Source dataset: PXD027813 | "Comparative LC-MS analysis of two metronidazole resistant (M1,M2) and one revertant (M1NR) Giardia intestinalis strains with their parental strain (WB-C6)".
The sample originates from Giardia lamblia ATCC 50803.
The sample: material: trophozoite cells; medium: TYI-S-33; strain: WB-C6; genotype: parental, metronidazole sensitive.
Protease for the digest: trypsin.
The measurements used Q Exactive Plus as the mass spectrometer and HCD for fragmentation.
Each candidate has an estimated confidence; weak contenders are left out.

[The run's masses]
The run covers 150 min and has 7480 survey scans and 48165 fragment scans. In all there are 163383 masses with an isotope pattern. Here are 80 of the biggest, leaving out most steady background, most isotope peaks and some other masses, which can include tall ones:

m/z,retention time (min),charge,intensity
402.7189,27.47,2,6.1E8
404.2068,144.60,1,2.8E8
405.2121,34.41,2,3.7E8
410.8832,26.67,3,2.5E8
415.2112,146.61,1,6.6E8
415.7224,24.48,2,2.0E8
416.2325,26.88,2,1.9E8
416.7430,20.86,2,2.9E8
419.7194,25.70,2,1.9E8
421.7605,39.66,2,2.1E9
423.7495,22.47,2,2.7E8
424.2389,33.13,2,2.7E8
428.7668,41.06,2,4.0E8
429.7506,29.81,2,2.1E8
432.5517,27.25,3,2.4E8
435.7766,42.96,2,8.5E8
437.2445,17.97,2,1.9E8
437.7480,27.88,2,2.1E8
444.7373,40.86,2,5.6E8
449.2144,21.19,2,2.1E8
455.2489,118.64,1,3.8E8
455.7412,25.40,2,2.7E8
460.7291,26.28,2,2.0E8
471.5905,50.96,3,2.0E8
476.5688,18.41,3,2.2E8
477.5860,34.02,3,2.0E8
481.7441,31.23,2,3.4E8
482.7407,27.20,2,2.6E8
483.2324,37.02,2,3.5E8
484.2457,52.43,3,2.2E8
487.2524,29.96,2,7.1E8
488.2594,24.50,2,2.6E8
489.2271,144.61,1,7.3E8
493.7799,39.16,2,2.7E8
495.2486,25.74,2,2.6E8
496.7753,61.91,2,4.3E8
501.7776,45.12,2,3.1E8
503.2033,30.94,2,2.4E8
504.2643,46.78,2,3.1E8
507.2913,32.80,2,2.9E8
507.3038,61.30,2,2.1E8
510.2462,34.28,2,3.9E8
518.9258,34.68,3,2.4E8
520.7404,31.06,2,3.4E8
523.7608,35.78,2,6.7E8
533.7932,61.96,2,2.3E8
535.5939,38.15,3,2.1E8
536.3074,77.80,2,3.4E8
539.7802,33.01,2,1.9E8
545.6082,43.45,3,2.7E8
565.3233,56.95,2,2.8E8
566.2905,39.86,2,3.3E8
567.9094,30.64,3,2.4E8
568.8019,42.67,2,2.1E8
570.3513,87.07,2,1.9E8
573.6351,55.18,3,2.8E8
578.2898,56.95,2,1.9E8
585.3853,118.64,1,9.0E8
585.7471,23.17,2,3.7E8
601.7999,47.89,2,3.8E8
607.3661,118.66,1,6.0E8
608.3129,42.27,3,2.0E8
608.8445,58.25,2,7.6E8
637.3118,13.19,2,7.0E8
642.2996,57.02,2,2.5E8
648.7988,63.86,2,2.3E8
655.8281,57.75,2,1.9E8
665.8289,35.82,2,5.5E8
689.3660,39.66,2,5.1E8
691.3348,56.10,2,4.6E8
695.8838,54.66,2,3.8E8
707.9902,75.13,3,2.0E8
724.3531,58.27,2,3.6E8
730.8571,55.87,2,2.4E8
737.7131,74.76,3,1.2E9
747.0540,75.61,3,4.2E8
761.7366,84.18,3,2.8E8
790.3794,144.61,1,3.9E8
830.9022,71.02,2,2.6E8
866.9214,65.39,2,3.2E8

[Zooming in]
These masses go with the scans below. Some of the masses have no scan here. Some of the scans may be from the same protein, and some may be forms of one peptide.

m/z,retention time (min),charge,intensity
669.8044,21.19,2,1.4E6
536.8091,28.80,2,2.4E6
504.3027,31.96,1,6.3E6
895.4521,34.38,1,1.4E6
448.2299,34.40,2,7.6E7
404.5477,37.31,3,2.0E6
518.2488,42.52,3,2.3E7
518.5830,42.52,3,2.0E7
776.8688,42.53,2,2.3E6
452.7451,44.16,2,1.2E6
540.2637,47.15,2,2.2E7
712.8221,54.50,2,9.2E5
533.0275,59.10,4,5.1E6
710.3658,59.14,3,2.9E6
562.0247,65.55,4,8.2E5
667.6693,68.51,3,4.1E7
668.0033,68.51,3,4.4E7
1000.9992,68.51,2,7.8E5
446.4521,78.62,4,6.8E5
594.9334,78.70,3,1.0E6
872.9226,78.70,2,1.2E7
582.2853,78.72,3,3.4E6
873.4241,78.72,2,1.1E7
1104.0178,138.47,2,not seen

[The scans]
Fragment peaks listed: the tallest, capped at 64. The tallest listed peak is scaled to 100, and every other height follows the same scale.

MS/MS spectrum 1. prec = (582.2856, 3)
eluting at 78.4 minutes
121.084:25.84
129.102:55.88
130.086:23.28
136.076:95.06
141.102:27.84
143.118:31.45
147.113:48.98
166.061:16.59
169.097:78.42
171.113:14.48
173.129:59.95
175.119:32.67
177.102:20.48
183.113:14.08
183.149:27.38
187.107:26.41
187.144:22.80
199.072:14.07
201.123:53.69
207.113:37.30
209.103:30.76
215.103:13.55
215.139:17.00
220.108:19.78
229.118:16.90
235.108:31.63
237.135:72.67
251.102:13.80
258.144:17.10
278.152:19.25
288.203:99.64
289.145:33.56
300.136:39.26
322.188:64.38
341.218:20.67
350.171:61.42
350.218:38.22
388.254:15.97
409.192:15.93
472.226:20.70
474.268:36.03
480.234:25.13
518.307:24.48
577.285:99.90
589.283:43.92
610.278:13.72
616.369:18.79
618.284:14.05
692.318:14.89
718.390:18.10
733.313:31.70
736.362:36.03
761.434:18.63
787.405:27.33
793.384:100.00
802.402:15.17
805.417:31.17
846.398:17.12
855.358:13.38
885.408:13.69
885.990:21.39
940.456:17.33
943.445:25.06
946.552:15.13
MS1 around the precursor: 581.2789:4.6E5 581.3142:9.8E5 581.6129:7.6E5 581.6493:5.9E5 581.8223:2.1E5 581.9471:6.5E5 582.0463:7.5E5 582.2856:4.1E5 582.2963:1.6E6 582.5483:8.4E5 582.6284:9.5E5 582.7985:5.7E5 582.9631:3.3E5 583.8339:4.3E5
Likeliest peptide: YPEADLLPLDQDEAR
Estimated probability: 0.90
Protein: Uncharacterized protein (GL50803_009861, A8BL74)
Ion assignments:
121.084:25.84 ?
129.102:55.88 ?
130.086:23.28 ?
136.076:95.06 Y immonium
141.102:27.84 ?
143.118:31.45 ?
147.113:48.98 ?
166.061:16.59 ?
169.097:78.42 ?
171.113:14.48 ?
173.129:59.95 ?
175.119:32.67 y1
177.102:20.48 ?
183.113:14.08 ?
183.149:27.38 ?
187.107:26.41 ?
187.144:22.80 ?
199.072:14.07 ?
201.123:53.69 ?
207.113:37.30 ?
209.103:30.76 ?
215.103:13.55 ?
215.139:17.00 ?
220.108:19.78 ?
229.118:16.90 ?
235.108:31.63 ?
237.135:72.67 ?
251.102:13.80 ?
258.144:17.10 ?
278.152:19.25 ?
288.203:99.64 ?
289.145:33.56 ?
300.136:39.26 ?
322.188:64.38 ?
341.218:20.67 ?
350.171:61.42 ?
350.218:38.22 ?
388.254:15.97 ?
409.192:15.93 ?
472.226:20.70 y8++
474.268:36.03 ?
480.234:25.13 ?
518.307:24.48 ?
577.285:99.90 ?
589.283:43.92 ?
610.278:13.72 ?
616.369:18.79 ?
618.284:14.05 y5
692.318:14.89 ?
718.390:18.10 ?
733.313:31.70 y6
736.362:36.03 ?
761.434:18.63 ?
787.405:27.33 ?
793.384:100.00 ?
802.402:15.17 b7
805.417:31.17 ?
846.398:17.12 y7
855.358:13.38 ?
885.408:13.69 ?
885.990:21.39 ?
940.456:17.33 ?
943.445:25.06 y8
946.552:15.13 ?

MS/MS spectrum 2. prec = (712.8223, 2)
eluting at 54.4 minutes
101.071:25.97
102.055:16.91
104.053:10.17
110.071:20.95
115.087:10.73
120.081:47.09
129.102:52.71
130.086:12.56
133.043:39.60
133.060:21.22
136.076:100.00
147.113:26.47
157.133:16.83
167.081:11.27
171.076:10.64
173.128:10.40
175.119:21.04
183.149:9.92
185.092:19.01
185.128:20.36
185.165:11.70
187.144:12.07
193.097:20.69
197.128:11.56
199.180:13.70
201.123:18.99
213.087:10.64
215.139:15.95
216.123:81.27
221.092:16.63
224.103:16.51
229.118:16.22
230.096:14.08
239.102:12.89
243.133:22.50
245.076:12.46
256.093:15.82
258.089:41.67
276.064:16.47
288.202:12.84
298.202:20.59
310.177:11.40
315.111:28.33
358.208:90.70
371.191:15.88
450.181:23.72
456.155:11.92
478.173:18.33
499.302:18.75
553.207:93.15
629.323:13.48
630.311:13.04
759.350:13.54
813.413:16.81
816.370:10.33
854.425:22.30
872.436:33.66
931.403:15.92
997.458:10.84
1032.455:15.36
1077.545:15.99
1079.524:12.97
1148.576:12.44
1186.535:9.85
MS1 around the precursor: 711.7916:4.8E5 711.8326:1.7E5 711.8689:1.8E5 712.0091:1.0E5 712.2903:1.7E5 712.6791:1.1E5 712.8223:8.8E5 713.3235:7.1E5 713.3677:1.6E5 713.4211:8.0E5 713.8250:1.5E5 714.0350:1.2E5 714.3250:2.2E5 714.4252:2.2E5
Likeliest peptide: ETDKGVEIPC(+57.02)GYG
Estimated probability: 0.99
Protein: Uncharacterized protein (GL50803_009861, A8BL74)
Ion assignments:
101.071:25.97 ?
102.055:16.91 a1
104.053:10.17 ?
110.071:20.95 ?
115.087:10.73 ?
120.081:47.09 ?
129.102:52.71 ?
130.086:12.56 ?
133.043:39.60 C(cam) immonium
133.060:21.22 ?
136.076:100.00 Y immonium
147.113:26.47 ?
157.133:16.83 ?
167.081:11.27 ?
171.076:10.64 ?
173.128:10.40 ?
175.119:21.04 ?
183.149:9.92 ?
185.092:19.01 ?
185.128:20.36 ?
185.165:11.70 ?
187.144:12.07 ?
193.097:20.69 ?
197.128:11.56 ?
199.180:13.70 ?
201.123:18.99 ?
213.087:10.64 b2-H2O
215.139:15.95 ?
216.123:81.27 ?
221.092:16.63 y2-H2O
224.103:16.51 ?
229.118:16.22 ?
230.096:14.08 ?
239.102:12.89 y2
243.133:22.50 ?
245.076:12.46 ?
256.093:15.82 ?
258.089:41.67 ?
276.064:16.47 ?
288.202:12.84 ?
298.202:20.59 ?
310.177:11.40 ?
315.111:28.33 internal-PC(+57.02)G
358.208:90.70 ?
371.191:15.88 ?
450.181:23.72 ?
456.155:11.92 y4
478.173:18.33 internal-PC(+57.02)GY
499.302:18.75 ?
553.207:93.15 y5
629.323:13.48 ?
630.311:13.04 b6
759.350:13.54 b7
813.413:16.81 ?
816.370:10.33 ?
854.425:22.30 b8-H2O
872.436:33.66 b8
931.403:15.92 ?
997.458:10.84 ?
1032.455:15.36 ?
1077.545:15.99 ?
1079.524:12.97 y10
1148.576:12.44 ?
1186.535:9.85 b11

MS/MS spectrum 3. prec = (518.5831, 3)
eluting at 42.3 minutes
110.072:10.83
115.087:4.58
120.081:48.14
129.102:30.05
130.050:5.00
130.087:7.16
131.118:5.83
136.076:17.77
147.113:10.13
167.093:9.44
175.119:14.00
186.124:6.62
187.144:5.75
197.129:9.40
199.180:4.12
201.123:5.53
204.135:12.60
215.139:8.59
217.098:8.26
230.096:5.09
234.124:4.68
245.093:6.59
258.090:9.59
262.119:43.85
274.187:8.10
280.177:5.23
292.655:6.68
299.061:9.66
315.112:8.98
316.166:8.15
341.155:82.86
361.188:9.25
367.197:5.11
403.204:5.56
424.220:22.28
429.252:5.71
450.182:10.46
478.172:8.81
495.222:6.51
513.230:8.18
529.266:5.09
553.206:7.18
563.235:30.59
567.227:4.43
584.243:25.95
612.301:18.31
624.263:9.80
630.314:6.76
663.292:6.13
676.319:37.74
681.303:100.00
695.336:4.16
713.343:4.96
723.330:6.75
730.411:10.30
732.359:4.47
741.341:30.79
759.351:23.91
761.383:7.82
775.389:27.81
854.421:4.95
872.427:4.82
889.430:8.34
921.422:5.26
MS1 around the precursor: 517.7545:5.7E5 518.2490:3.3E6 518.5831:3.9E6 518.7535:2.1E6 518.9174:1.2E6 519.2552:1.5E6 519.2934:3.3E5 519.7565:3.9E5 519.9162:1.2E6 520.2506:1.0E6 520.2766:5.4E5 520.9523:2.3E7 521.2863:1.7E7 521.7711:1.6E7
Likeliest peptide: ETDKGVEIPC(+57.02)GYGK via the M+1 peak
Estimated probability: 0.99
Protein: Uncharacterized protein (GL50803_009861, A8BL74)
Ion assignments:
110.072:10.83 ?
115.087:4.58 ?
120.081:48.14 ?
129.102:30.05 y1-H2O
130.050:5.00 ?
130.087:7.16 y1-NH3
131.118:5.83 ?
136.076:17.77 Y immonium
147.113:10.13 y1
167.093:9.44 ?
175.119:14.00 ?
186.124:6.62 y2-H2O
187.144:5.75 ?
197.129:9.40 ?
199.180:4.12 ?
201.123:5.53 ?
204.135:12.60 y2
215.139:8.59 ?
217.098:8.26 ?
230.096:5.09 internal-PC(+57.02)-CO
234.124:4.68 ?
245.093:6.59 ?
258.090:9.59 internal-PC(+57.02)
262.119:43.85 ?
274.187:8.10 ?
280.177:5.23 ?
292.655:6.68 ?
299.061:9.66 ?
315.112:8.98 internal-PC(+57.02)G
316.166:8.15 ?
341.155:82.86 y6++
361.188:9.25 ?
367.197:5.11 y3
403.204:5.56 ?
424.220:22.28 y4
429.252:5.71 ?
450.182:10.46 ?
478.172:8.81 internal-PC(+57.02)GY
495.222:6.51 ?
513.230:8.18 b5-H2O
529.266:5.09 ?
553.206:7.18 ?
563.235:30.59 ?
567.227:4.43 y5-NH3
584.243:25.95 ?
612.301:18.31 b6-H2O
624.263:9.80 ?
630.314:6.76 b6
663.292:6.13 ?
676.319:37.74 ?
681.303:100.00 y6
695.336:4.16 ?
713.343:4.96 ?
723.330:6.75 ?
730.411:10.30 ?
732.359:4.47 ?
741.341:30.79 b7-H2O
759.351:23.91 b7
761.383:7.82 ?
775.389:27.81 ?
854.421:4.95 b8-H2O
872.427:4.82 ?
889.430:8.34 ?
921.422:5.26 ?

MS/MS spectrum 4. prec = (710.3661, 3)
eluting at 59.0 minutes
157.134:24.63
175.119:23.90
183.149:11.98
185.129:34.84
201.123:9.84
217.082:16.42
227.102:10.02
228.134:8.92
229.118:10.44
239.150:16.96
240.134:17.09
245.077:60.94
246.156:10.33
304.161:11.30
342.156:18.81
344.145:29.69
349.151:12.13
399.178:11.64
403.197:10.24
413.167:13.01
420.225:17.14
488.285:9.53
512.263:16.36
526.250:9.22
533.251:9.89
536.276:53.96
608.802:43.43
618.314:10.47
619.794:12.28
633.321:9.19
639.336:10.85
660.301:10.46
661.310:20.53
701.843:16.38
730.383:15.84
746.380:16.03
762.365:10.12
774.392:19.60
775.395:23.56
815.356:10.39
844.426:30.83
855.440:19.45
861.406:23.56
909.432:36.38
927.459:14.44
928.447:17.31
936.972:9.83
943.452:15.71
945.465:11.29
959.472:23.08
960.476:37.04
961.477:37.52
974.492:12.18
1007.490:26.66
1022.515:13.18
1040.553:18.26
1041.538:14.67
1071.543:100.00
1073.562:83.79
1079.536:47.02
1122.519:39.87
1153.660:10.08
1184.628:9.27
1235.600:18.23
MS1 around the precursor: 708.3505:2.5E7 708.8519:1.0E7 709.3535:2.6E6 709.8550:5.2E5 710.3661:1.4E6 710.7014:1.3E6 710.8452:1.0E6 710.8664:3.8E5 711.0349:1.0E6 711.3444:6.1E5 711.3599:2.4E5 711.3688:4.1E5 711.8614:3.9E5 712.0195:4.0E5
Likeliest peptide: QKYPEADLLPLDQDEARK
Estimated probability: 0.90
Protein: Uncharacterized protein (GL50803_009861, A8BL74)
Ion assignments:
157.134:24.63 ?
175.119:23.90 ?
183.149:11.98 ?
185.129:34.84 ?
201.123:9.84 ?
217.082:16.42 ?
227.102:10.02 ?
228.134:8.92 ?
229.118:10.44 ?
239.150:16.96 b2-H2O
240.134:17.09 b2-NH3
245.077:60.94 ?
246.156:10.33 ?
304.161:11.30 ?
342.156:18.81 ?
344.145:29.69 ?
349.151:12.13 ?
399.178:11.64 ?
403.197:10.24 b3-NH3
413.167:13.01 internal-PEAD
420.225:17.14 b3
488.285:9.53 ?
512.263:16.36 ?
526.250:9.22 internal-PEADL
533.251:9.89 ?
536.276:53.96 y9++
608.802:43.43 ?
618.314:10.47 ?
619.794:12.28 ?
633.321:9.19 ?
639.336:10.85 internal-PEADLL
660.301:10.46 ?
661.310:20.53 ?
701.843:16.38 ?
730.383:15.84 ?
746.380:16.03 y6
762.365:10.12 ?
774.392:19.60 ?
775.395:23.56 ?
815.356:10.39 b7-NH3
844.426:30.83 ?
855.440:19.45 y15++
861.406:23.56 y7
909.432:36.38 ?
927.459:14.44 b8-H2O
928.447:17.31 b8-NH3
936.972:9.83 y16++
943.452:15.71 ?
945.465:11.29 b8
959.472:23.08 ?
960.476:37.04 ?
961.477:37.52 ?
974.492:12.18 y8
1007.490:26.66 ?
1022.515:13.18 ?
1040.553:18.26 ?
1041.538:14.67 ?
1071.543:100.00 y9
1073.562:83.79 ?
1079.536:47.02 ?
1122.519:39.87 ?
1153.660:10.08 ?
1184.628:9.27 y10
1235.600:18.23 ?
Probably mixed in: FGHGIFETVEER/2 at m/z 710.85, with y1 175.119, y2 304.161, b3 342.156, b4 399.178, b5 512.263, y5 633.321, y6 762.365, y7 909.432, y8 1022.515, y9 1079.536

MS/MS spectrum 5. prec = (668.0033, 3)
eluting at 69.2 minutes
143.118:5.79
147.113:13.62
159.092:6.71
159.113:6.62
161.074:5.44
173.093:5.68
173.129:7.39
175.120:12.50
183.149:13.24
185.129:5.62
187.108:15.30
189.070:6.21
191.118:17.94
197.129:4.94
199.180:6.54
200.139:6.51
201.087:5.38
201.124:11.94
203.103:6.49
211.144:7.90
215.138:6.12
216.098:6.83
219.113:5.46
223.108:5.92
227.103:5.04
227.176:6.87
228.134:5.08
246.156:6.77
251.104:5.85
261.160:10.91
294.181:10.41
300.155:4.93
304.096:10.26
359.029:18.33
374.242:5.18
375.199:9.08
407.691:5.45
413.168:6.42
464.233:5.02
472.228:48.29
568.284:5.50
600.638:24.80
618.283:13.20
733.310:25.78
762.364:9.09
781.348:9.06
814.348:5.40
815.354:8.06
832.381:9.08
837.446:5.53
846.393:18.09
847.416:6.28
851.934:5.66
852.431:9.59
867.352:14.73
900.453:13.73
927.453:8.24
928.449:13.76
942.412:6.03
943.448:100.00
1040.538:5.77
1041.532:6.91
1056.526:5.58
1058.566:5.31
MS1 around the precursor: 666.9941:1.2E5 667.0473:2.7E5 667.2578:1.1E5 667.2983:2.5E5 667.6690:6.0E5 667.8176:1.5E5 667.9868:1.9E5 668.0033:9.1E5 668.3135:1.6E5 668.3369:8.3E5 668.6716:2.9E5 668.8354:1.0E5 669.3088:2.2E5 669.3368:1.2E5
Likeliest peptide: QKYPEADLLPLDQDEAR via the M+1 peak
Estimated probability: 0.99
Protein: Uncharacterized protein (GL50803_009861, A8BL74)
Ion assignments:
143.118:5.79 ?
147.113:13.62 ?
159.092:6.71 ?
159.113:6.62 ?
161.074:5.44 ?
173.093:5.68 internal-EA-CO
173.129:7.39 ?
175.120:12.50 y1
183.149:13.24 internal-LP-CO
185.129:5.62 ?
187.108:15.30 ?
189.070:6.21 ?
191.118:17.94 ?
197.129:4.94 ?
199.180:6.54 internal-LL-CO
200.139:6.51 ?
201.087:5.38 internal-EA
201.124:11.94 ?
203.103:6.49 ?
211.144:7.90 internal-LP
215.138:6.12 ?
216.098:6.83 ?
219.113:5.46 ?
223.108:5.92 ?
227.103:5.04 internal-PE
227.176:6.87 internal-LL
228.134:5.08 ?
246.156:6.77 y2
251.104:5.85 ?
261.160:10.91 ?
294.181:10.41 ?
300.155:4.93 internal-ADL
304.096:10.26 ?
359.029:18.33 ?
374.242:5.18 ?
375.199:9.08 y3
407.691:5.45 b7-H2O++
413.168:6.42 internal-PEAD
464.233:5.02 b8-H2O++
472.228:48.29 y8++
568.284:5.50 ?
600.638:24.80 ?
618.283:13.20 y5
733.310:25.78 y6
762.364:9.09 ?
781.348:9.06 ?
814.348:5.40 ?
815.354:8.06 b7-NH3
832.381:9.08 b7
837.446:5.53 ?
846.393:18.09 y7
847.416:6.28 ?
851.934:5.66 ?
852.431:9.59 ?
867.352:14.73 ?
900.453:13.73 ?
927.453:8.24 b8-H2O
928.449:13.76 b8-NH3
942.412:6.03 ?
943.448:100.00 y8
1040.538:5.77 b9-H2O
1041.532:6.91 b9-NH3
1056.526:5.58 y9
1058.566:5.31 ?

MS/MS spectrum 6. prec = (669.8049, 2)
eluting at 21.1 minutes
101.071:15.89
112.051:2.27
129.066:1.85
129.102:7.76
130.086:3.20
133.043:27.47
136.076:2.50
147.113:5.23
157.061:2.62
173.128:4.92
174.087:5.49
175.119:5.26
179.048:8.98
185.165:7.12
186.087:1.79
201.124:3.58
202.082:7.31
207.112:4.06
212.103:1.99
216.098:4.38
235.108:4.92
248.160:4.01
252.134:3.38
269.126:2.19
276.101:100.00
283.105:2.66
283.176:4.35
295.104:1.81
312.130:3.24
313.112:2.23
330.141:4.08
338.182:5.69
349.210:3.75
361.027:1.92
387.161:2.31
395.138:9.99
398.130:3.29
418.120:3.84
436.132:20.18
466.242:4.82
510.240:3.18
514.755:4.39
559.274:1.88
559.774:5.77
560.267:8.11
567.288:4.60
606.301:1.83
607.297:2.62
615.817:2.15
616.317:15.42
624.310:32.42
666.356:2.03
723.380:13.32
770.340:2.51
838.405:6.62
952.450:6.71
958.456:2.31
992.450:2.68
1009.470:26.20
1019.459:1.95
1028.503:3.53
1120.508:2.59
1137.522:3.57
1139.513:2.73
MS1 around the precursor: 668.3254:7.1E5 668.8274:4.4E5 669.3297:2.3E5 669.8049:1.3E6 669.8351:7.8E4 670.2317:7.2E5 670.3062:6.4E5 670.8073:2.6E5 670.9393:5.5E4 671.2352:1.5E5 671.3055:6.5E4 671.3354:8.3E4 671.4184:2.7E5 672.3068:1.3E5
Likeliest peptide: NSQGNDVGTQYR
Estimated probability: 0.99
Protein: peptide-methionine (S)-S-oxide reductase (GL50803_004946, A8BEB2)
Ion assignments:
101.071:15.89 Q immonium
112.051:2.27 ?
129.066:1.85 ?
129.102:7.76 ?
130.086:3.20 ?
133.043:27.47 ?
136.076:2.50 Y immonium
147.113:5.23 ?
157.061:2.62 ?
173.128:4.92 ?
174.087:5.49 a2
175.119:5.26 y1
179.048:8.98 ?
185.165:7.12 ?
186.087:1.79 ?
201.124:3.58 ?
202.082:7.31 b2
207.112:4.06 ?
212.103:1.99 ?
216.098:4.38 ?
235.108:4.92 ?
248.160:4.01 ?
252.134:3.38 ?
269.126:2.19 ?
276.101:100.00 ?
283.105:2.66 ?
283.176:4.35 ?
295.104:1.81 ?
312.130:3.24 b3-H2O
313.112:2.23 b3-NH3
330.141:4.08 b3
338.182:5.69 y2
349.210:3.75 ?
361.027:1.92 ?
387.161:2.31 b4
395.138:9.99 ?
398.130:3.29 ?
418.120:3.84 ?
436.132:20.18 ?
466.242:4.82 y3
510.240:3.18 ?
514.755:4.39 ?
559.274:1.88 ?
559.774:5.77 ?
560.267:8.11 y10-H2O++
567.288:4.60 y4
606.301:1.83 y5-H2O
607.297:2.62 ?
615.817:2.15 ?
616.317:15.42 ?
624.310:32.42 y5
666.356:2.03 ?
723.380:13.32 y6
770.340:2.51 ?
838.405:6.62 y7
952.450:6.71 y8
958.456:2.31 ?
992.450:2.68 y9-NH3
1009.470:26.20 y9
1019.459:1.95 ?
1028.503:3.53 ?
1120.508:2.59 y10-NH3
1137.522:3.57 y10
1139.513:2.73 ?

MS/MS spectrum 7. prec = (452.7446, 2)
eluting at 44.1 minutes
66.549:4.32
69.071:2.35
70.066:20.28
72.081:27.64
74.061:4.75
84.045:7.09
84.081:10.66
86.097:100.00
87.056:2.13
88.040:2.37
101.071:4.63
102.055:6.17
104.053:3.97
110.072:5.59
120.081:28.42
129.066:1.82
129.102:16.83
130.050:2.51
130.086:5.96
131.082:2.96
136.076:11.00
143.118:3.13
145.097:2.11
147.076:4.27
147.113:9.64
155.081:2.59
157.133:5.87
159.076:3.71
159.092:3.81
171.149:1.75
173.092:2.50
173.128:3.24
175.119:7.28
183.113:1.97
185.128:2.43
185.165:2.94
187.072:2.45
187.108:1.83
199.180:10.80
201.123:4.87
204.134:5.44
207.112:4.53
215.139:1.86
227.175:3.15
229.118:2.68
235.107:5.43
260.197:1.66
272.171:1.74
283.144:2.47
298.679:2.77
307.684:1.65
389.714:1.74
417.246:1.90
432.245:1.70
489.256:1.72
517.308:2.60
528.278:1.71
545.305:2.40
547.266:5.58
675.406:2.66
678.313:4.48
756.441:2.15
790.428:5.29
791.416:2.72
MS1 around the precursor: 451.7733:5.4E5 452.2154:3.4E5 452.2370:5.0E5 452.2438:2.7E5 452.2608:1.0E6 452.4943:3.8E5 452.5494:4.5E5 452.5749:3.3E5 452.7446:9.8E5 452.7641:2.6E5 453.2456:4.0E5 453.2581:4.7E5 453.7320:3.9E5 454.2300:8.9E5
Likeliest peptide: ILMDVEGK
Estimated probability: 0.99
Protein: Kinase, NEK (GL50803_0015049, A8BQV8)
Ion assignments:
66.549:4.32 ?
69.071:2.35 ?
70.066:20.28 ?
72.081:27.64 V immonium
74.061:4.75 ?
84.045:7.09 E-H2O immonium
84.081:10.66 K-NH3 immonium
86.097:100.00 L/I immonium
87.056:2.13 ?
88.040:2.37 D immonium
101.071:4.63 ?
102.055:6.17 E immonium
104.053:3.97 M immonium
110.072:5.59 ?
120.081:28.42 ?
129.066:1.82 ?
129.102:16.83 y1-H2O
130.050:2.51 ?
130.086:5.96 y1-NH3
131.082:2.96 ?
136.076:11.00 ?
143.118:3.13 ?
145.097:2.11 ?
147.076:4.27 ?
147.113:9.64 y1
155.081:2.59 ?
157.133:5.87 ?
159.076:3.71 internal-EG-CO
159.092:3.81 ?
171.149:1.75 ?
173.092:2.50 ?
173.128:3.24 ?
175.119:7.28 ?
183.113:1.97 ?
185.128:2.43 ?
185.165:2.94 ?
187.072:2.45 internal-EG
187.108:1.83 y2-NH3
199.180:10.80 a2
201.123:4.87 internal-VE-CO
204.134:5.44 y2
207.112:4.53 ?
215.139:1.86 ?
227.175:3.15 b2
229.118:2.68 internal-VE
235.107:5.43 ?
260.197:1.66 ?
272.171:1.74 ?
283.144:2.47 ?
298.679:2.77 ?
307.684:1.65 ?
389.714:1.74 ?
417.246:1.90 ?
432.245:1.70 y4
489.256:1.72 ?
517.308:2.60 ?
528.278:1.71 ?
545.305:2.40 ?
547.266:5.58 ?
675.406:2.66 ?
678.313:4.48 y6
756.441:2.15 ?
790.428:5.29 ?
791.416:2.72 ?

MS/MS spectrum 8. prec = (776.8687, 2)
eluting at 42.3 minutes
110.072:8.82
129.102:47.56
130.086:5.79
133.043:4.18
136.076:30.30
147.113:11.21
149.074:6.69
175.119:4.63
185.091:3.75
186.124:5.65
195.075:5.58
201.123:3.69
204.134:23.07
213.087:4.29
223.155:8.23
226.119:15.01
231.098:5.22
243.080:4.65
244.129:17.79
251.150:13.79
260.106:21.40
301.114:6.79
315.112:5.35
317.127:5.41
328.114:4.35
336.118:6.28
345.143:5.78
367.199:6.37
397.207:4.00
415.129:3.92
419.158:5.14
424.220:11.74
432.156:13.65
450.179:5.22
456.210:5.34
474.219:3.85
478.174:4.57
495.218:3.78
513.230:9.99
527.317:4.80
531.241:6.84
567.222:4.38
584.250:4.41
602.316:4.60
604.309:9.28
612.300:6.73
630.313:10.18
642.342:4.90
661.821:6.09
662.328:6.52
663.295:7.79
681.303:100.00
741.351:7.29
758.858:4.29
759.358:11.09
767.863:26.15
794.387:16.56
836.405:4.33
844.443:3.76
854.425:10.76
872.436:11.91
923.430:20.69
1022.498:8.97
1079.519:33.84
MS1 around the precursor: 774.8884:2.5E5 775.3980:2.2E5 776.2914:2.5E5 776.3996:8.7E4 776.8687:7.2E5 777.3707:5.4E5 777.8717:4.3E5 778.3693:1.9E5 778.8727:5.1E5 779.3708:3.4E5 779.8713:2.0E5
Compared with scan 2, the neutral mass is about 128.09 Da heavier. Recurring here: scan 2's b6, b7 and b8. Shifted by that mass: scan 2's y2 to 367.199 (y3 here), y4 to 584.250 (y5 here), y5 to 681.303 (y6 here).
Likeliest peptide: ETDKGVEIPC(+57.02)GYGK
Estimated probability: 0.99
Protein: Uncharacterized protein (GL50803_009861, A8BL74)
Ion assignments:
110.072:8.82 ?
129.102:47.56 y1-H2O
130.086:5.79 y1-NH3
133.043:4.18 C(cam) immonium
136.076:30.30 Y immonium
147.113:11.21 y1
149.074:6.69 ?
175.119:4.63 ?
185.091:3.75 ?
186.124:5.65 y2-H2O
195.075:5.58 ?
201.123:3.69 ?
204.134:23.07 y2
213.087:4.29 b2-H2O
223.155:8.23 ?
226.119:15.01 ?
231.098:5.22 b2
243.080:4.65 ?
244.129:17.79 internal-DK
251.150:13.79 ?
260.106:21.40 ?
301.114:6.79 ?
315.112:5.35 internal-PC(+57.02)G
317.127:5.41 ?
328.114:4.35 b3-H2O
336.118:6.28 ?
345.143:5.78 ?
367.199:6.37 y3
397.207:4.00 ?
415.129:3.92 ?
419.158:5.14 ?
424.220:11.74 y4
432.156:13.65 ?
450.179:5.22 ?
456.210:5.34 b4-H2O
474.219:3.85 b4
478.174:4.57 internal-PC(+57.02)GY
495.218:3.78 ?
513.230:9.99 b5-H2O
527.317:4.80 ?
531.241:6.84 b5
567.222:4.38 y5-NH3
584.250:4.41 y5
602.316:4.60 a6
604.309:9.28 y11++
612.300:6.73 b6-H2O
630.313:10.18 b6
642.342:4.90 ?
661.821:6.09 y12++
662.328:6.52 y12++ 13C
663.295:7.79 ?
681.303:100.00 y6
741.351:7.29 ?
758.858:4.29 ?
759.358:11.09 b7
767.863:26.15 precursor-H2O++
794.387:16.56 y7
836.405:4.33 ?
844.443:3.76 a8
854.425:10.76 b8-H2O
872.436:11.91 b8
923.430:20.69 y8
1022.498:8.97 y9
1079.519:33.84 y10

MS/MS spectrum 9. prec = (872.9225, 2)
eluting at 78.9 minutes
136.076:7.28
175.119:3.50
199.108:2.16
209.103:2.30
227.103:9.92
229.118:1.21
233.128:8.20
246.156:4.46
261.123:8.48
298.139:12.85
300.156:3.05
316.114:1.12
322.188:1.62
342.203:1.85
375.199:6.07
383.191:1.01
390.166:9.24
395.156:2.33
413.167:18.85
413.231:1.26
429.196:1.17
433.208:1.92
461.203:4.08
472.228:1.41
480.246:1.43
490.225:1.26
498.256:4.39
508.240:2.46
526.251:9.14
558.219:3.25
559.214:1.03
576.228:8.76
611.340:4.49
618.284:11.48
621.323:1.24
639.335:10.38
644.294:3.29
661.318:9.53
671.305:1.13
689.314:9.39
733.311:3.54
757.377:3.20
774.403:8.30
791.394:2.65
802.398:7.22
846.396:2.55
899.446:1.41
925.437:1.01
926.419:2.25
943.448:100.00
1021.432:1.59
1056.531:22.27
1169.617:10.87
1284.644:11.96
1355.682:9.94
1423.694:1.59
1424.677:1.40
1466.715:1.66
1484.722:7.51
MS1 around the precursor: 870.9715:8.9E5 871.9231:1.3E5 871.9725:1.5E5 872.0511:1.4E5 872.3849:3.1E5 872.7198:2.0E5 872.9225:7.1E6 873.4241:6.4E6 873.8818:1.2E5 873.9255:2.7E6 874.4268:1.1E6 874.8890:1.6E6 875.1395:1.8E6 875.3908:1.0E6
Same neutral mass as scan 1, in a different charge state. Recurring here: that scan's b7, y1, y5, y6, y7, y8 and y8++.
Likeliest peptide: YPEADLLPLDQDEAR
Estimated probability: 0.99
Protein: Uncharacterized protein (GL50803_009861, A8BL74)
Ion assignments:
136.076:7.28 Y immonium
175.119:3.50 y1
199.108:2.16 internal-PE-CO
209.103:2.30 ?
227.103:9.92 internal-PE
229.118:1.21 internal-DL
233.128:8.20 a2
246.156:4.46 y2
261.123:8.48 b2
298.139:12.85 internal-PEA
300.156:3.05 internal-ADL
316.114:1.12 internal-EAD
322.188:1.62 ?
342.203:1.85 internal-DLL
375.199:6.07 y3
383.191:1.01 ?
390.166:9.24 b3
395.156:2.33 ?
413.167:18.85 internal-PEAD
413.231:1.26 ?
429.196:1.17 internal-EADL
433.208:1.92 a4
461.203:4.08 b4
472.228:1.41 y8++
480.246:1.43 ?
490.225:1.26 y4
498.256:4.39 ?
508.240:2.46 ?
526.251:9.14 internal-PEADL
558.219:3.25 b5-H2O
559.214:1.03 ?
576.228:8.76 b5
611.340:4.49 ?
618.284:11.48 y5
621.323:1.24 ?
639.335:10.38 internal-PEADLL
644.294:3.29 ?
661.318:9.53 a6
671.305:1.13 b6-H2O
689.314:9.39 b6
733.311:3.54 y6
757.377:3.20 ?
774.403:8.30 a7
791.394:2.65 y14++
802.398:7.22 b7
846.396:2.55 y7
899.446:1.41 b8
925.437:1.01 y8-H2O
926.419:2.25 y8-NH3
943.448:100.00 y8
1021.432:1.59 ?
1056.531:22.27 y9
1169.617:10.87 y10
1284.644:11.96 y11
1355.682:9.94 y12
1423.694:1.59 ?
1424.677:1.40 ?
1466.715:1.66 y13-H2O
1484.722:7.51 y13

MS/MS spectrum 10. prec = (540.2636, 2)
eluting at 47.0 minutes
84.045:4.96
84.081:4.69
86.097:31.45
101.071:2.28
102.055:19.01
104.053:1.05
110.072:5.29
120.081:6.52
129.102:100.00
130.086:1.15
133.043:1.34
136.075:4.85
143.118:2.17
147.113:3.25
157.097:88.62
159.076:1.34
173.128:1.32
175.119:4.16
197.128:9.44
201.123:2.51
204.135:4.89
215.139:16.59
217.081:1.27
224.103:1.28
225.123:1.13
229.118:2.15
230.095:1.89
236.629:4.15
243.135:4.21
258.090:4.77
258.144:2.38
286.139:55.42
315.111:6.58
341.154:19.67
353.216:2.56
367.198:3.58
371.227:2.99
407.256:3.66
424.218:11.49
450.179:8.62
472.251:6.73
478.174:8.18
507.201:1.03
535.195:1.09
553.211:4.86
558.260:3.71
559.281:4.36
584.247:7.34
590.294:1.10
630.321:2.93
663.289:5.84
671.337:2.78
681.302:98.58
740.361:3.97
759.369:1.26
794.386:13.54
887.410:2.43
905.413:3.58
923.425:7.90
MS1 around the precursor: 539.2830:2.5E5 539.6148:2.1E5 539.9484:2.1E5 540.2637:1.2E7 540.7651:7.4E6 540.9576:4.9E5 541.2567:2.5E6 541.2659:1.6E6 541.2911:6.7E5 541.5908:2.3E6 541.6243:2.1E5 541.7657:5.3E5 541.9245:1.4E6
Relative to scan 8, the neutral mass is about 473.21 Da lighter. The peaks in common include that scan's y1, y2, y3, y4, y5, y6, y7 and y8. Shifted by that mass: scan 8's b7 to 286.139 (b3 here).
Likeliest peptide: GVEIPC(+57.02)GYGK
Estimated probability: 0.99
Protein: Uncharacterized protein (GL50803_009861, A8BL74)
Ion assignments:
84.045:4.96 E-H2O immonium
84.081:4.69 K-NH3 immonium
86.097:31.45 L/I immonium
101.071:2.28 ?
102.055:19.01 E immonium
104.053:1.05 ?
110.072:5.29 ?
120.081:6.52 ?
129.102:100.00 a2
130.086:1.15 y1-NH3
133.043:1.34 C(cam) immonium
136.075:4.85 Y immonium
143.118:2.17 ?
147.113:3.25 y1
157.097:88.62 b2
159.076:1.34 ?
173.128:1.32 ?
175.119:4.16 ?
197.128:9.44 ?
201.123:2.51 internal-VE-CO
204.135:4.89 y2
215.139:16.59 internal-EI-CO
217.081:1.27 ?
224.103:1.28 ?
225.123:1.13 internal-EI-H2O
229.118:2.15 internal-VE
230.095:1.89 internal-PC(+57.02)-CO
236.629:4.15 ?
243.135:4.21 internal-EI
258.090:4.77 internal-PC(+57.02)
258.144:2.38 a3
286.139:55.42 b3
315.111:6.58 internal-PC(+57.02)G
341.154:19.67 y6++
353.216:2.56 ?
367.198:3.58 y3
371.227:2.99 ?
407.256:3.66 ?
424.218:11.49 y4
450.179:8.62 ?
472.251:6.73 ?
478.174:8.18 internal-PC(+57.02)GY
507.201:1.03 ?
535.195:1.09 internal-PC(+57.02)GYG
553.211:4.86 ?
558.260:3.71 ?
559.281:4.36 ?
584.247:7.34 y5
590.294:1.10 ?
630.321:2.93 ?
663.289:5.84 ?
671.337:2.78 ?
681.302:98.58 y6
740.361:3.97 ?
759.369:1.26 ?
794.386:13.54 y7
887.410:2.43 ?
905.413:3.58 y8-H2O
923.425:7.90 y8

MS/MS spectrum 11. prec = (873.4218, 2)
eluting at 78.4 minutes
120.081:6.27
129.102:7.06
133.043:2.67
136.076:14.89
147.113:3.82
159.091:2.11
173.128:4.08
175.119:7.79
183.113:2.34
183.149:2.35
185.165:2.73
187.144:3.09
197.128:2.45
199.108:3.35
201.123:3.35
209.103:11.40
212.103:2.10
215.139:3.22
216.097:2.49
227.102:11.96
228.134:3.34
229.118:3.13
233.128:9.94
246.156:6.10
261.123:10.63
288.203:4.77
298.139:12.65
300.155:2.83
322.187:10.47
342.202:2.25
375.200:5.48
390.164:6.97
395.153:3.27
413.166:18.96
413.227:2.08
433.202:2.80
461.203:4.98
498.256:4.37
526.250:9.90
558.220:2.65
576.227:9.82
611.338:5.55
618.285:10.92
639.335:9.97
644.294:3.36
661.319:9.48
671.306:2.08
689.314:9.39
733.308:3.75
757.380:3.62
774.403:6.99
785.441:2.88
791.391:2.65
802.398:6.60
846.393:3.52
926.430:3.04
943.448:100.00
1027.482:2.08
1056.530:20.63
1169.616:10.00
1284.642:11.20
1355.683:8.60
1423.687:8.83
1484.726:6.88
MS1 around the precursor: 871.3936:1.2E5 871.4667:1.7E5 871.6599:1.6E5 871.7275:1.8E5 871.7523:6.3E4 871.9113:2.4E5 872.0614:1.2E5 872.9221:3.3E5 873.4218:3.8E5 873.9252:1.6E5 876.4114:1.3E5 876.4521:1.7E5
Likeliest peptide: YPEADLLPLDQDEAR via the M+1 peak
Estimated probability: 0.99
Protein: Uncharacterized protein (GL50803_009861, A8BL74)
Ion assignments:
120.081:6.27 ?
129.102:7.06 ?
133.043:2.67 ?
136.076:14.89 Y immonium
147.113:3.82 ?
159.091:2.11 ?
173.128:4.08 ?
175.119:7.79 y1
183.113:2.34 ?
183.149:2.35 ?
185.165:2.73 ?
187.144:3.09 ?
197.128:2.45 ?
199.108:3.35 internal-PE-CO
201.123:3.35 internal-DL-CO
209.103:11.40 ?
212.103:2.10 ?
215.139:3.22 ?
216.097:2.49 ?
227.102:11.96 internal-PE
228.134:3.34 ?
229.118:3.13 internal-DL
233.128:9.94 a2
246.156:6.10 y2
261.123:10.63 b2
288.203:4.77 ?
298.139:12.65 internal-PEA
300.155:2.83 internal-ADL
322.187:10.47 ?
342.202:2.25 internal-DLL
375.200:5.48 y3
390.164:6.97 b3
395.153:3.27 ?
413.166:18.96 internal-PEAD
413.227:2.08 ?
433.202:2.80 ?
461.203:4.98 b4
498.256:4.37 ?
526.250:9.90 internal-PEADL
558.220:2.65 b5-H2O
576.227:9.82 b5
611.338:5.55 ?
618.285:10.92 y5
639.335:9.97 internal-PEADLL
644.294:3.36 ?
661.319:9.48 a6
671.306:2.08 b6-H2O
689.314:9.39 b6
733.308:3.75 y6
757.380:3.62 ?
774.403:6.99 a7
785.441:2.88 ?
791.391:2.65 y14++
802.398:6.60 b7
846.393:3.52 y7
926.430:3.04 y8-NH3
943.448:100.00 y8
1027.482:2.08 ?
1056.530:20.63 y9
1169.616:10.00 y10
1284.642:11.20 y11
1355.683:8.60 y12
1423.687:8.83 ?
1484.726:6.88 y13

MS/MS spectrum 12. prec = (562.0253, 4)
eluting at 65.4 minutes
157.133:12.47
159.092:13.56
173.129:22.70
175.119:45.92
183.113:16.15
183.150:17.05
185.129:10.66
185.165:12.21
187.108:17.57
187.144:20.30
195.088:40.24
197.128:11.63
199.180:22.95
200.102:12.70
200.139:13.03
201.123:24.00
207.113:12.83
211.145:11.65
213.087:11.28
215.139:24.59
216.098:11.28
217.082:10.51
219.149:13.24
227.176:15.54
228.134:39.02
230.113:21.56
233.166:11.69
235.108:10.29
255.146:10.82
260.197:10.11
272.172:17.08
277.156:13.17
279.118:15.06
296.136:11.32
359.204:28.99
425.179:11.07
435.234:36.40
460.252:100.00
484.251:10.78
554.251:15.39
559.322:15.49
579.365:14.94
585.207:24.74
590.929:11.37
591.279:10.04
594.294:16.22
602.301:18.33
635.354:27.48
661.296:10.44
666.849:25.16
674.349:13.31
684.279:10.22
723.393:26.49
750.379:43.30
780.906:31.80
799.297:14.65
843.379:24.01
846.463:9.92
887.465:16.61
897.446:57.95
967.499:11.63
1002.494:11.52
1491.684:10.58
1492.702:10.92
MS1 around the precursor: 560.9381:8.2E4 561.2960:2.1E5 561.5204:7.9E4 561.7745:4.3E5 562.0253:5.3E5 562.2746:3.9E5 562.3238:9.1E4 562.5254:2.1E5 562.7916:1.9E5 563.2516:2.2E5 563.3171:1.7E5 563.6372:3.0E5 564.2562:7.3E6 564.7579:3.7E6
Likeliest peptide: GHTEC(+57.02)VDLLRPYEDVTSPR via the M+1 peak
Estimated probability: 0.99
Protein: Kinase, NEK (GL50803_0015049, A8BQV8)
Ion assignments:
157.133:12.47 ?
159.092:13.56 ?
173.129:22.70 ?
175.119:45.92 y1
183.113:16.15 ?
183.150:17.05 ?
185.129:10.66 ?
185.165:12.21 ?
187.108:17.57 ?
187.144:20.30 ?
195.088:40.24 b2
197.128:11.63 ?
199.180:22.95 ?
200.102:12.70 ?
200.139:13.03 ?
201.123:24.00 ?
207.113:12.83 ?
211.145:11.65 ?
213.087:11.28 ?
215.139:24.59 ?
216.098:11.28 ?
217.082:10.51 ?
219.149:13.24 ?
227.176:15.54 ?
228.134:39.02 ?
230.113:21.56 ?
233.166:11.69 ?
235.108:10.29 ?
255.146:10.82 y2-NH3
260.197:10.11 ?
272.172:17.08 y2
277.156:13.17 ?
279.118:15.06 ?
296.136:11.32 b3
359.204:28.99 y3
425.179:11.07 b4
435.234:36.40 ?
460.252:100.00 y4
484.251:10.78 ?
554.251:15.39 ?
559.322:15.49 y5
579.365:14.94 ?
585.207:24.74 b5
590.929:11.37 ?
591.279:10.04 ?
594.294:16.22 ?
602.301:18.33 ?
635.354:27.48 ?
661.296:10.44 ?
666.849:25.16 y11++
674.349:13.31 y6
684.279:10.22 b6
723.393:26.49 y12++
750.379:43.30 ?
780.906:31.80 y13++
799.297:14.65 ?
843.379:24.01 b14++
846.463:9.92 ?
887.465:16.61 ?
897.446:57.95 ?
967.499:11.63 ?
1002.494:11.52 ?
1491.684:10.58 ?
1492.702:10.92 ?

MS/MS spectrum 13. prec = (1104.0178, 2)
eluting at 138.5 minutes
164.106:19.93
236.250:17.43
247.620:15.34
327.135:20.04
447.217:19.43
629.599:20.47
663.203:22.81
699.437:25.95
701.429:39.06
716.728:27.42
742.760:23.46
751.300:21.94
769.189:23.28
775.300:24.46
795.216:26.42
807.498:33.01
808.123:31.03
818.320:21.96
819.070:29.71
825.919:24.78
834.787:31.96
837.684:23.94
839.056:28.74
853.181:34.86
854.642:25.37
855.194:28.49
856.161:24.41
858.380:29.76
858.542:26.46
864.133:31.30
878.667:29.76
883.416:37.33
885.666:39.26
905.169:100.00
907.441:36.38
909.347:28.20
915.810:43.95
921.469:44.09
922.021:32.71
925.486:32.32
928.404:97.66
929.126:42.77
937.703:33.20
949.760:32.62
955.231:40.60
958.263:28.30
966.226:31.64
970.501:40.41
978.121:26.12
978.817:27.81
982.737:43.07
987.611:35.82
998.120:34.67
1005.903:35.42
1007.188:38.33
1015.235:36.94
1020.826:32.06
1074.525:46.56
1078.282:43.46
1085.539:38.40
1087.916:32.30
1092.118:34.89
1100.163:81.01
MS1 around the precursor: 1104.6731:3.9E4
Likeliest peptide: none found

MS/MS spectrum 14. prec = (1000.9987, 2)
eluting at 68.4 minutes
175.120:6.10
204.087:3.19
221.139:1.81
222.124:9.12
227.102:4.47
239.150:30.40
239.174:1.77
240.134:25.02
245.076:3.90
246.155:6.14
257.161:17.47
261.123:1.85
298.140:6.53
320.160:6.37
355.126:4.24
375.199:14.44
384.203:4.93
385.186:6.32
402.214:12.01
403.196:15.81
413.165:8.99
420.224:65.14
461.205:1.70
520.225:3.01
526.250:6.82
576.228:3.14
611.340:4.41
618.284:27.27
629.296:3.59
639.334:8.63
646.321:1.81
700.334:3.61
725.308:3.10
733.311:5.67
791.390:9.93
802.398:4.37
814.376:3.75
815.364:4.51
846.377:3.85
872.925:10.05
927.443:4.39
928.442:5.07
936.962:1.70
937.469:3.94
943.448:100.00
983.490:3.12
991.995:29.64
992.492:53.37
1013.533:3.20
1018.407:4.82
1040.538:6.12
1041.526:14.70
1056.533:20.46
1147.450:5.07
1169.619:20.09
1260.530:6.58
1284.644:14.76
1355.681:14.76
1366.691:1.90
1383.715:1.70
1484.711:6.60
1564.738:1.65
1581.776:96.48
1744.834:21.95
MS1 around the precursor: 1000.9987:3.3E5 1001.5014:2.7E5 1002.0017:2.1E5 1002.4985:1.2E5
Compared with scan 4, the neutral mass is about 128.09 Da lighter. Shared peaks include scan 4's b3. Moved by the same mass, divided by the ion's charge: scan 4's y6 to 618.284 (y5 here), y7 to 733.311 (y6 here), y9 to 943.448 (y8 here), y10 to 1056.533 (y9 here), y15++ to 791.390 (y14++ here).
Likeliest peptide: QKYPEADLLPLDQDEAR
Estimated probability: 0.99
Protein: Uncharacterized protein (GL50803_009861, A8BL74)
Ion assignments:
175.120:6.10 y1
204.087:3.19 ?
221.139:1.81 ?
222.124:9.12 ?
227.102:4.47 internal-PE
239.150:30.40 b2-H2O
239.174:1.77 ?
240.134:25.02 b2-NH3
245.076:3.90 internal-DE
246.155:6.14 y2
257.161:17.47 b2
261.123:1.85 internal-YP
298.140:6.53 internal-PEA
320.160:6.37 ?
355.126:4.24 ?
375.199:14.44 y3
384.203:4.93 ?
385.186:6.32 ?
402.214:12.01 b3-H2O
403.196:15.81 b3-NH3
413.165:8.99 internal-PEAD
420.224:65.14 b3
461.205:1.70 internal-YPEA
520.225:3.01 ?
526.250:6.82 internal-PEADL
576.228:3.14 ?
611.340:4.41 ?
618.284:27.27 y5
629.296:3.59 b5-NH3
639.334:8.63 internal-PEADLL
646.321:1.81 b5
700.334:3.61 b6-NH3
725.308:3.10 ?
733.311:5.67 y6
791.390:9.93 y14++
802.398:4.37 ?
814.376:3.75 b7-H2O
815.364:4.51 b7-NH3
846.377:3.85 ?
872.925:10.05 y15++
927.443:4.39 ?
928.442:5.07 b8-NH3
936.962:1.70 ?
937.469:3.94 ?
943.448:100.00 y8
983.490:3.12 ?
991.995:29.64 precursor-H2O++
992.492:53.37 precursor-NH3++
1013.533:3.20 ?
1018.407:4.82 ?
1040.538:6.12 b9-H2O
1041.526:14.70 b9-NH3
1056.533:20.46 y9
1147.450:5.07 ?
1169.619:20.09 y10
1260.530:6.58 ?
1284.644:14.76 y11
1355.681:14.76 y12
1366.691:1.90 b12-NH3
1383.715:1.70 b12
1484.711:6.60 y13
1564.738:1.65 y14-NH3
1581.776:96.48 y14
1744.834:21.95 y15

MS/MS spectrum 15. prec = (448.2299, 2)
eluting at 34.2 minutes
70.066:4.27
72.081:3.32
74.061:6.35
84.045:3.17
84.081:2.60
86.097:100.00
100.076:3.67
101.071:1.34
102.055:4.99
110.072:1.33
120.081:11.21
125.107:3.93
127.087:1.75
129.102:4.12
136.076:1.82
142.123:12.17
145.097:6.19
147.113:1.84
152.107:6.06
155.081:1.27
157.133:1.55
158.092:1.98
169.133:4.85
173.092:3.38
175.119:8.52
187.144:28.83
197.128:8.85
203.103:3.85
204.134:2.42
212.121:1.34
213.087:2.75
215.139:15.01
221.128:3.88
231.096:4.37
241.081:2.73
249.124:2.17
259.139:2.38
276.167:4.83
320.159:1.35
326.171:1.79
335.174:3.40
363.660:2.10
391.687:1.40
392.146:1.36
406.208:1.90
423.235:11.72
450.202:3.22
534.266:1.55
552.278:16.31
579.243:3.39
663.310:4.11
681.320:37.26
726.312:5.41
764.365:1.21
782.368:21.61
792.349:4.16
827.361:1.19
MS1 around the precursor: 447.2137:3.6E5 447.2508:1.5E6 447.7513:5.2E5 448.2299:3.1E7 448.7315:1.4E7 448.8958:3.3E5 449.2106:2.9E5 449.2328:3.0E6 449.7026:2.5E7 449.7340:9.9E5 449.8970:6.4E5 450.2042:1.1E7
Likeliest peptide: LTEEFTR
Estimated probability: 0.99
Protein: Uncharacterized protein (GL50803_009861, A8BL74)
Ion assignments:
70.066:4.27 ?
72.081:3.32 ?
74.061:6.35 T immonium
84.045:3.17 E-H2O immonium
84.081:2.60 ?
86.097:100.00 L/I immonium
100.076:3.67 ?
101.071:1.34 ?
102.055:4.99 E immonium
110.072:1.33 ?
120.081:11.21 F immonium
125.107:3.93 ?
127.087:1.75 ?
129.102:4.12 ?
136.076:1.82 ?
142.123:12.17 ?
145.097:6.19 ?
147.113:1.84 ?
152.107:6.06 ?
155.081:1.27 ?
157.133:1.55 ?
158.092:1.98 y1-NH3
169.133:4.85 ?
173.092:3.38 ?
175.119:8.52 y1
187.144:28.83 a2
197.128:8.85 b2-H2O
203.103:3.85 internal-TE-CO
204.134:2.42 ?
212.121:1.34 ?
213.087:2.75 internal-TE-H2O
215.139:15.01 b2
221.128:3.88 internal-FT-CO
231.096:4.37 internal-TE
241.081:2.73 ?
249.124:2.17 internal-FT
259.139:2.38 y2-NH3
276.167:4.83 y2
320.159:1.35 ?
326.171:1.79 b3-H2O
335.174:3.40 ?
363.660:2.10 ?
391.687:1.40 y6++
392.146:1.36 ?
406.208:1.90 y3-NH3
423.235:11.72 y3
450.202:3.22 ?
534.266:1.55 y4-H2O
552.278:16.31 y4
579.243:3.39 ?
663.310:4.11 y5-H2O
681.320:37.26 y5
726.312:5.41 ?
764.365:1.21 y6-H2O
782.368:21.61 y6
792.349:4.16 ?
827.361:1.19 ?

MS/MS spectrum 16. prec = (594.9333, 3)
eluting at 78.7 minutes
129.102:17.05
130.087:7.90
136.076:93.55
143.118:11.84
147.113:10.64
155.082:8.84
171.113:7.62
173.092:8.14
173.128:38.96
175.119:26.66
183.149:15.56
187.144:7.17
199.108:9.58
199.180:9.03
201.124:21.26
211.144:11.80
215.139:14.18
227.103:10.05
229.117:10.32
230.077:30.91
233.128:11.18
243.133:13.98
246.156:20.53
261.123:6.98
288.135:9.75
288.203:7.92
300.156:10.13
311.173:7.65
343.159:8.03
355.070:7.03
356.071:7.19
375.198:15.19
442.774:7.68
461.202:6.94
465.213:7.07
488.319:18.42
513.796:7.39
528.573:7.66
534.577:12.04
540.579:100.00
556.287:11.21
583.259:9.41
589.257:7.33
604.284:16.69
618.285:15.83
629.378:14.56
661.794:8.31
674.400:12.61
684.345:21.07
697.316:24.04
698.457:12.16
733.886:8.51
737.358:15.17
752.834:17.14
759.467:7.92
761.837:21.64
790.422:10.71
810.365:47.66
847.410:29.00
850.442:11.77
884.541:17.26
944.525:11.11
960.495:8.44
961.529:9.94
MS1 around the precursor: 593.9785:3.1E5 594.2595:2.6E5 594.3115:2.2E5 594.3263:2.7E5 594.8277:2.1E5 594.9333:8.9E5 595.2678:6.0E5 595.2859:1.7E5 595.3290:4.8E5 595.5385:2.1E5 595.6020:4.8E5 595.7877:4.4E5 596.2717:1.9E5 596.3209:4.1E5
Relative to scan 9, this peptide measures about 37.95 Da heavier. Recurring here: that scan's b2, b4, y1, y2, y3 and y5. Shifted by that mass, divided by the ion's charge: scan 9's y14++ to 810.365.
Likeliest peptide: YPEADLLPLDQDEAR and a calcium ion in place of two protons (+37.947 Da), position not fixed by the fragments
Estimated probability: 0.90
Protein: Uncharacterized protein (GL50803_009861, A8BL74)
Ion assignments:
129.102:17.05 ?
130.087:7.90 ?
136.076:93.55 Y immonium
143.118:11.84 ?
147.113:10.64 ?
155.082:8.84 ?
171.113:7.62 ?
173.092:8.14 ?
173.128:38.96 ?
175.119:26.66 y1
183.149:15.56 ?
187.144:7.17 ?
199.108:9.58 ?
199.180:9.03 ?
201.124:21.26 ?
211.144:11.80 ?
215.139:14.18 ?
227.103:10.05 ?
229.117:10.32 ?
230.077:30.91 ?
233.128:11.18 a2
243.133:13.98 ?
246.156:20.53 y2
261.123:6.98 b2
288.135:9.75 ?
288.203:7.92 ?
300.156:10.13 internal-ADL
311.173:7.65 ?
343.159:8.03 ?
355.070:7.03 ?
356.071:7.19 ?
375.198:15.19 y3
442.774:7.68 ?
461.202:6.94 b4
465.213:7.07 y12+++
488.319:18.42 ?
513.796:7.39 ?
528.573:7.66 ?
534.577:12.04 ?
540.579:100.00 y14+++
556.287:11.21 ?
583.259:9.41 ?
589.257:7.33 precursor-NH3+++
604.284:16.69 y10++
618.285:15.83 y5
629.378:14.56 ?
661.794:8.31 y11++
674.400:12.61 ?
684.345:21.07 ?
697.316:24.04 y12++
698.457:12.16 ?
733.886:8.51 ?
737.358:15.17 ?
752.834:17.14 y13-H2O++
759.467:7.92 ?
761.837:21.64 y13++
790.422:10.71 ?
810.365:47.66 y14++
847.410:29.00 ?
850.442:11.77 ?
884.541:17.26 ?
944.525:11.11 ?
960.495:8.44 ?
961.529:9.94 ?

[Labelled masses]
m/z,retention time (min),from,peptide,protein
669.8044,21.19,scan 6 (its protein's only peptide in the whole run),NSQGNDVGTQYR,peptide-methionine (S)-S-oxide reductase (A8BEB2) (rests on one peptide)
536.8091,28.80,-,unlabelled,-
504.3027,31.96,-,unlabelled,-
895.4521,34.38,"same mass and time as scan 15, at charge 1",LTEEFTR,Uncharacterized protein (A8BL74)
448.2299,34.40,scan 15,LTEEFTR,Uncharacterized protein (A8BL74)
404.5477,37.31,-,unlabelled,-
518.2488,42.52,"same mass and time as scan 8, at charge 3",ETDKGVEIPC(+57.02)GYGK,Uncharacterized protein (A8BL74)
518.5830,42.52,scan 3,ETDKGVEIPC(+57.02)GYGK via the M+1 peak,Uncharacterized protein (A8BL74)
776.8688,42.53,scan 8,ETDKGVEIPC(+57.02)GYGK,Uncharacterized protein (A8BL74)
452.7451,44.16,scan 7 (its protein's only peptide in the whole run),ILMDVEGK,"Kinase, NEK (A8BQV8) (rests on one peptide)"
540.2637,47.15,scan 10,GVEIPC(+57.02)GYGK,Uncharacterized protein (A8BL74)
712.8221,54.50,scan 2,ETDKGVEIPC(+57.02)GYG,Uncharacterized protein (A8BL74)
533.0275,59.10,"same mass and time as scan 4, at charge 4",QKYPEADLLPLDQDEARK,Uncharacterized protein (A8BL74)
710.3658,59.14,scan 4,QKYPEADLLPLDQDEARK,Uncharacterized protein (A8BL74)
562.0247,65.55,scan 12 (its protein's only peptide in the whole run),GHTEC(+57.02)VDLLRPYEDVTSPR via the M+1 peak,"Kinase, NEK (A8BQV8) (rests on one peptide)"
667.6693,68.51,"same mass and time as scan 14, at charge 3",QKYPEADLLPLDQDEAR,Uncharacterized protein (A8BL74)
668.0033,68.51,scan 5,QKYPEADLLPLDQDEAR via the M+1 peak,Uncharacterized protein (A8BL74)
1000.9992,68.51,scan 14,QKYPEADLLPLDQDEAR,Uncharacterized protein (A8BL74)
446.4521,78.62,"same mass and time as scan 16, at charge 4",YPEADLLPLDQDEAR with a calcium ion in place of two protons (+37.947 Da); the site is not settled,Uncharacterized protein (A8BL74)
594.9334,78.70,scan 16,YPEADLLPLDQDEAR with a calcium ion in place of two protons (+37.947 Da); the site is not settled,Uncharacterized protein (A8BL74)
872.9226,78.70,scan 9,YPEADLLPLDQDEAR,Uncharacterized protein (A8BL74)
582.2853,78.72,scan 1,YPEADLLPLDQDEAR,Uncharacterized protein (A8BL74)
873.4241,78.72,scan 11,YPEADLLPLDQDEAR via the M+1 peak,Uncharacterized protein (A8BL74)
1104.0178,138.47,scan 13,unlabelled,-

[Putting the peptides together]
- Scans 1, 2, 3, 4, 5, 8, 9, 10, 11, 14, 15 and 16: 7 peptides of Uncharacterized protein (GL50803_009861, A8BL74). These scans cover residues 10-16, 39-52 and 59-76 of its 385 residues.
- Scans 7 and 12: 2 peptides of Kinase, NEK (GL50803_0015049, A8BQV8). These scans cover residues 571-578 and 657-675 of its 685 residues.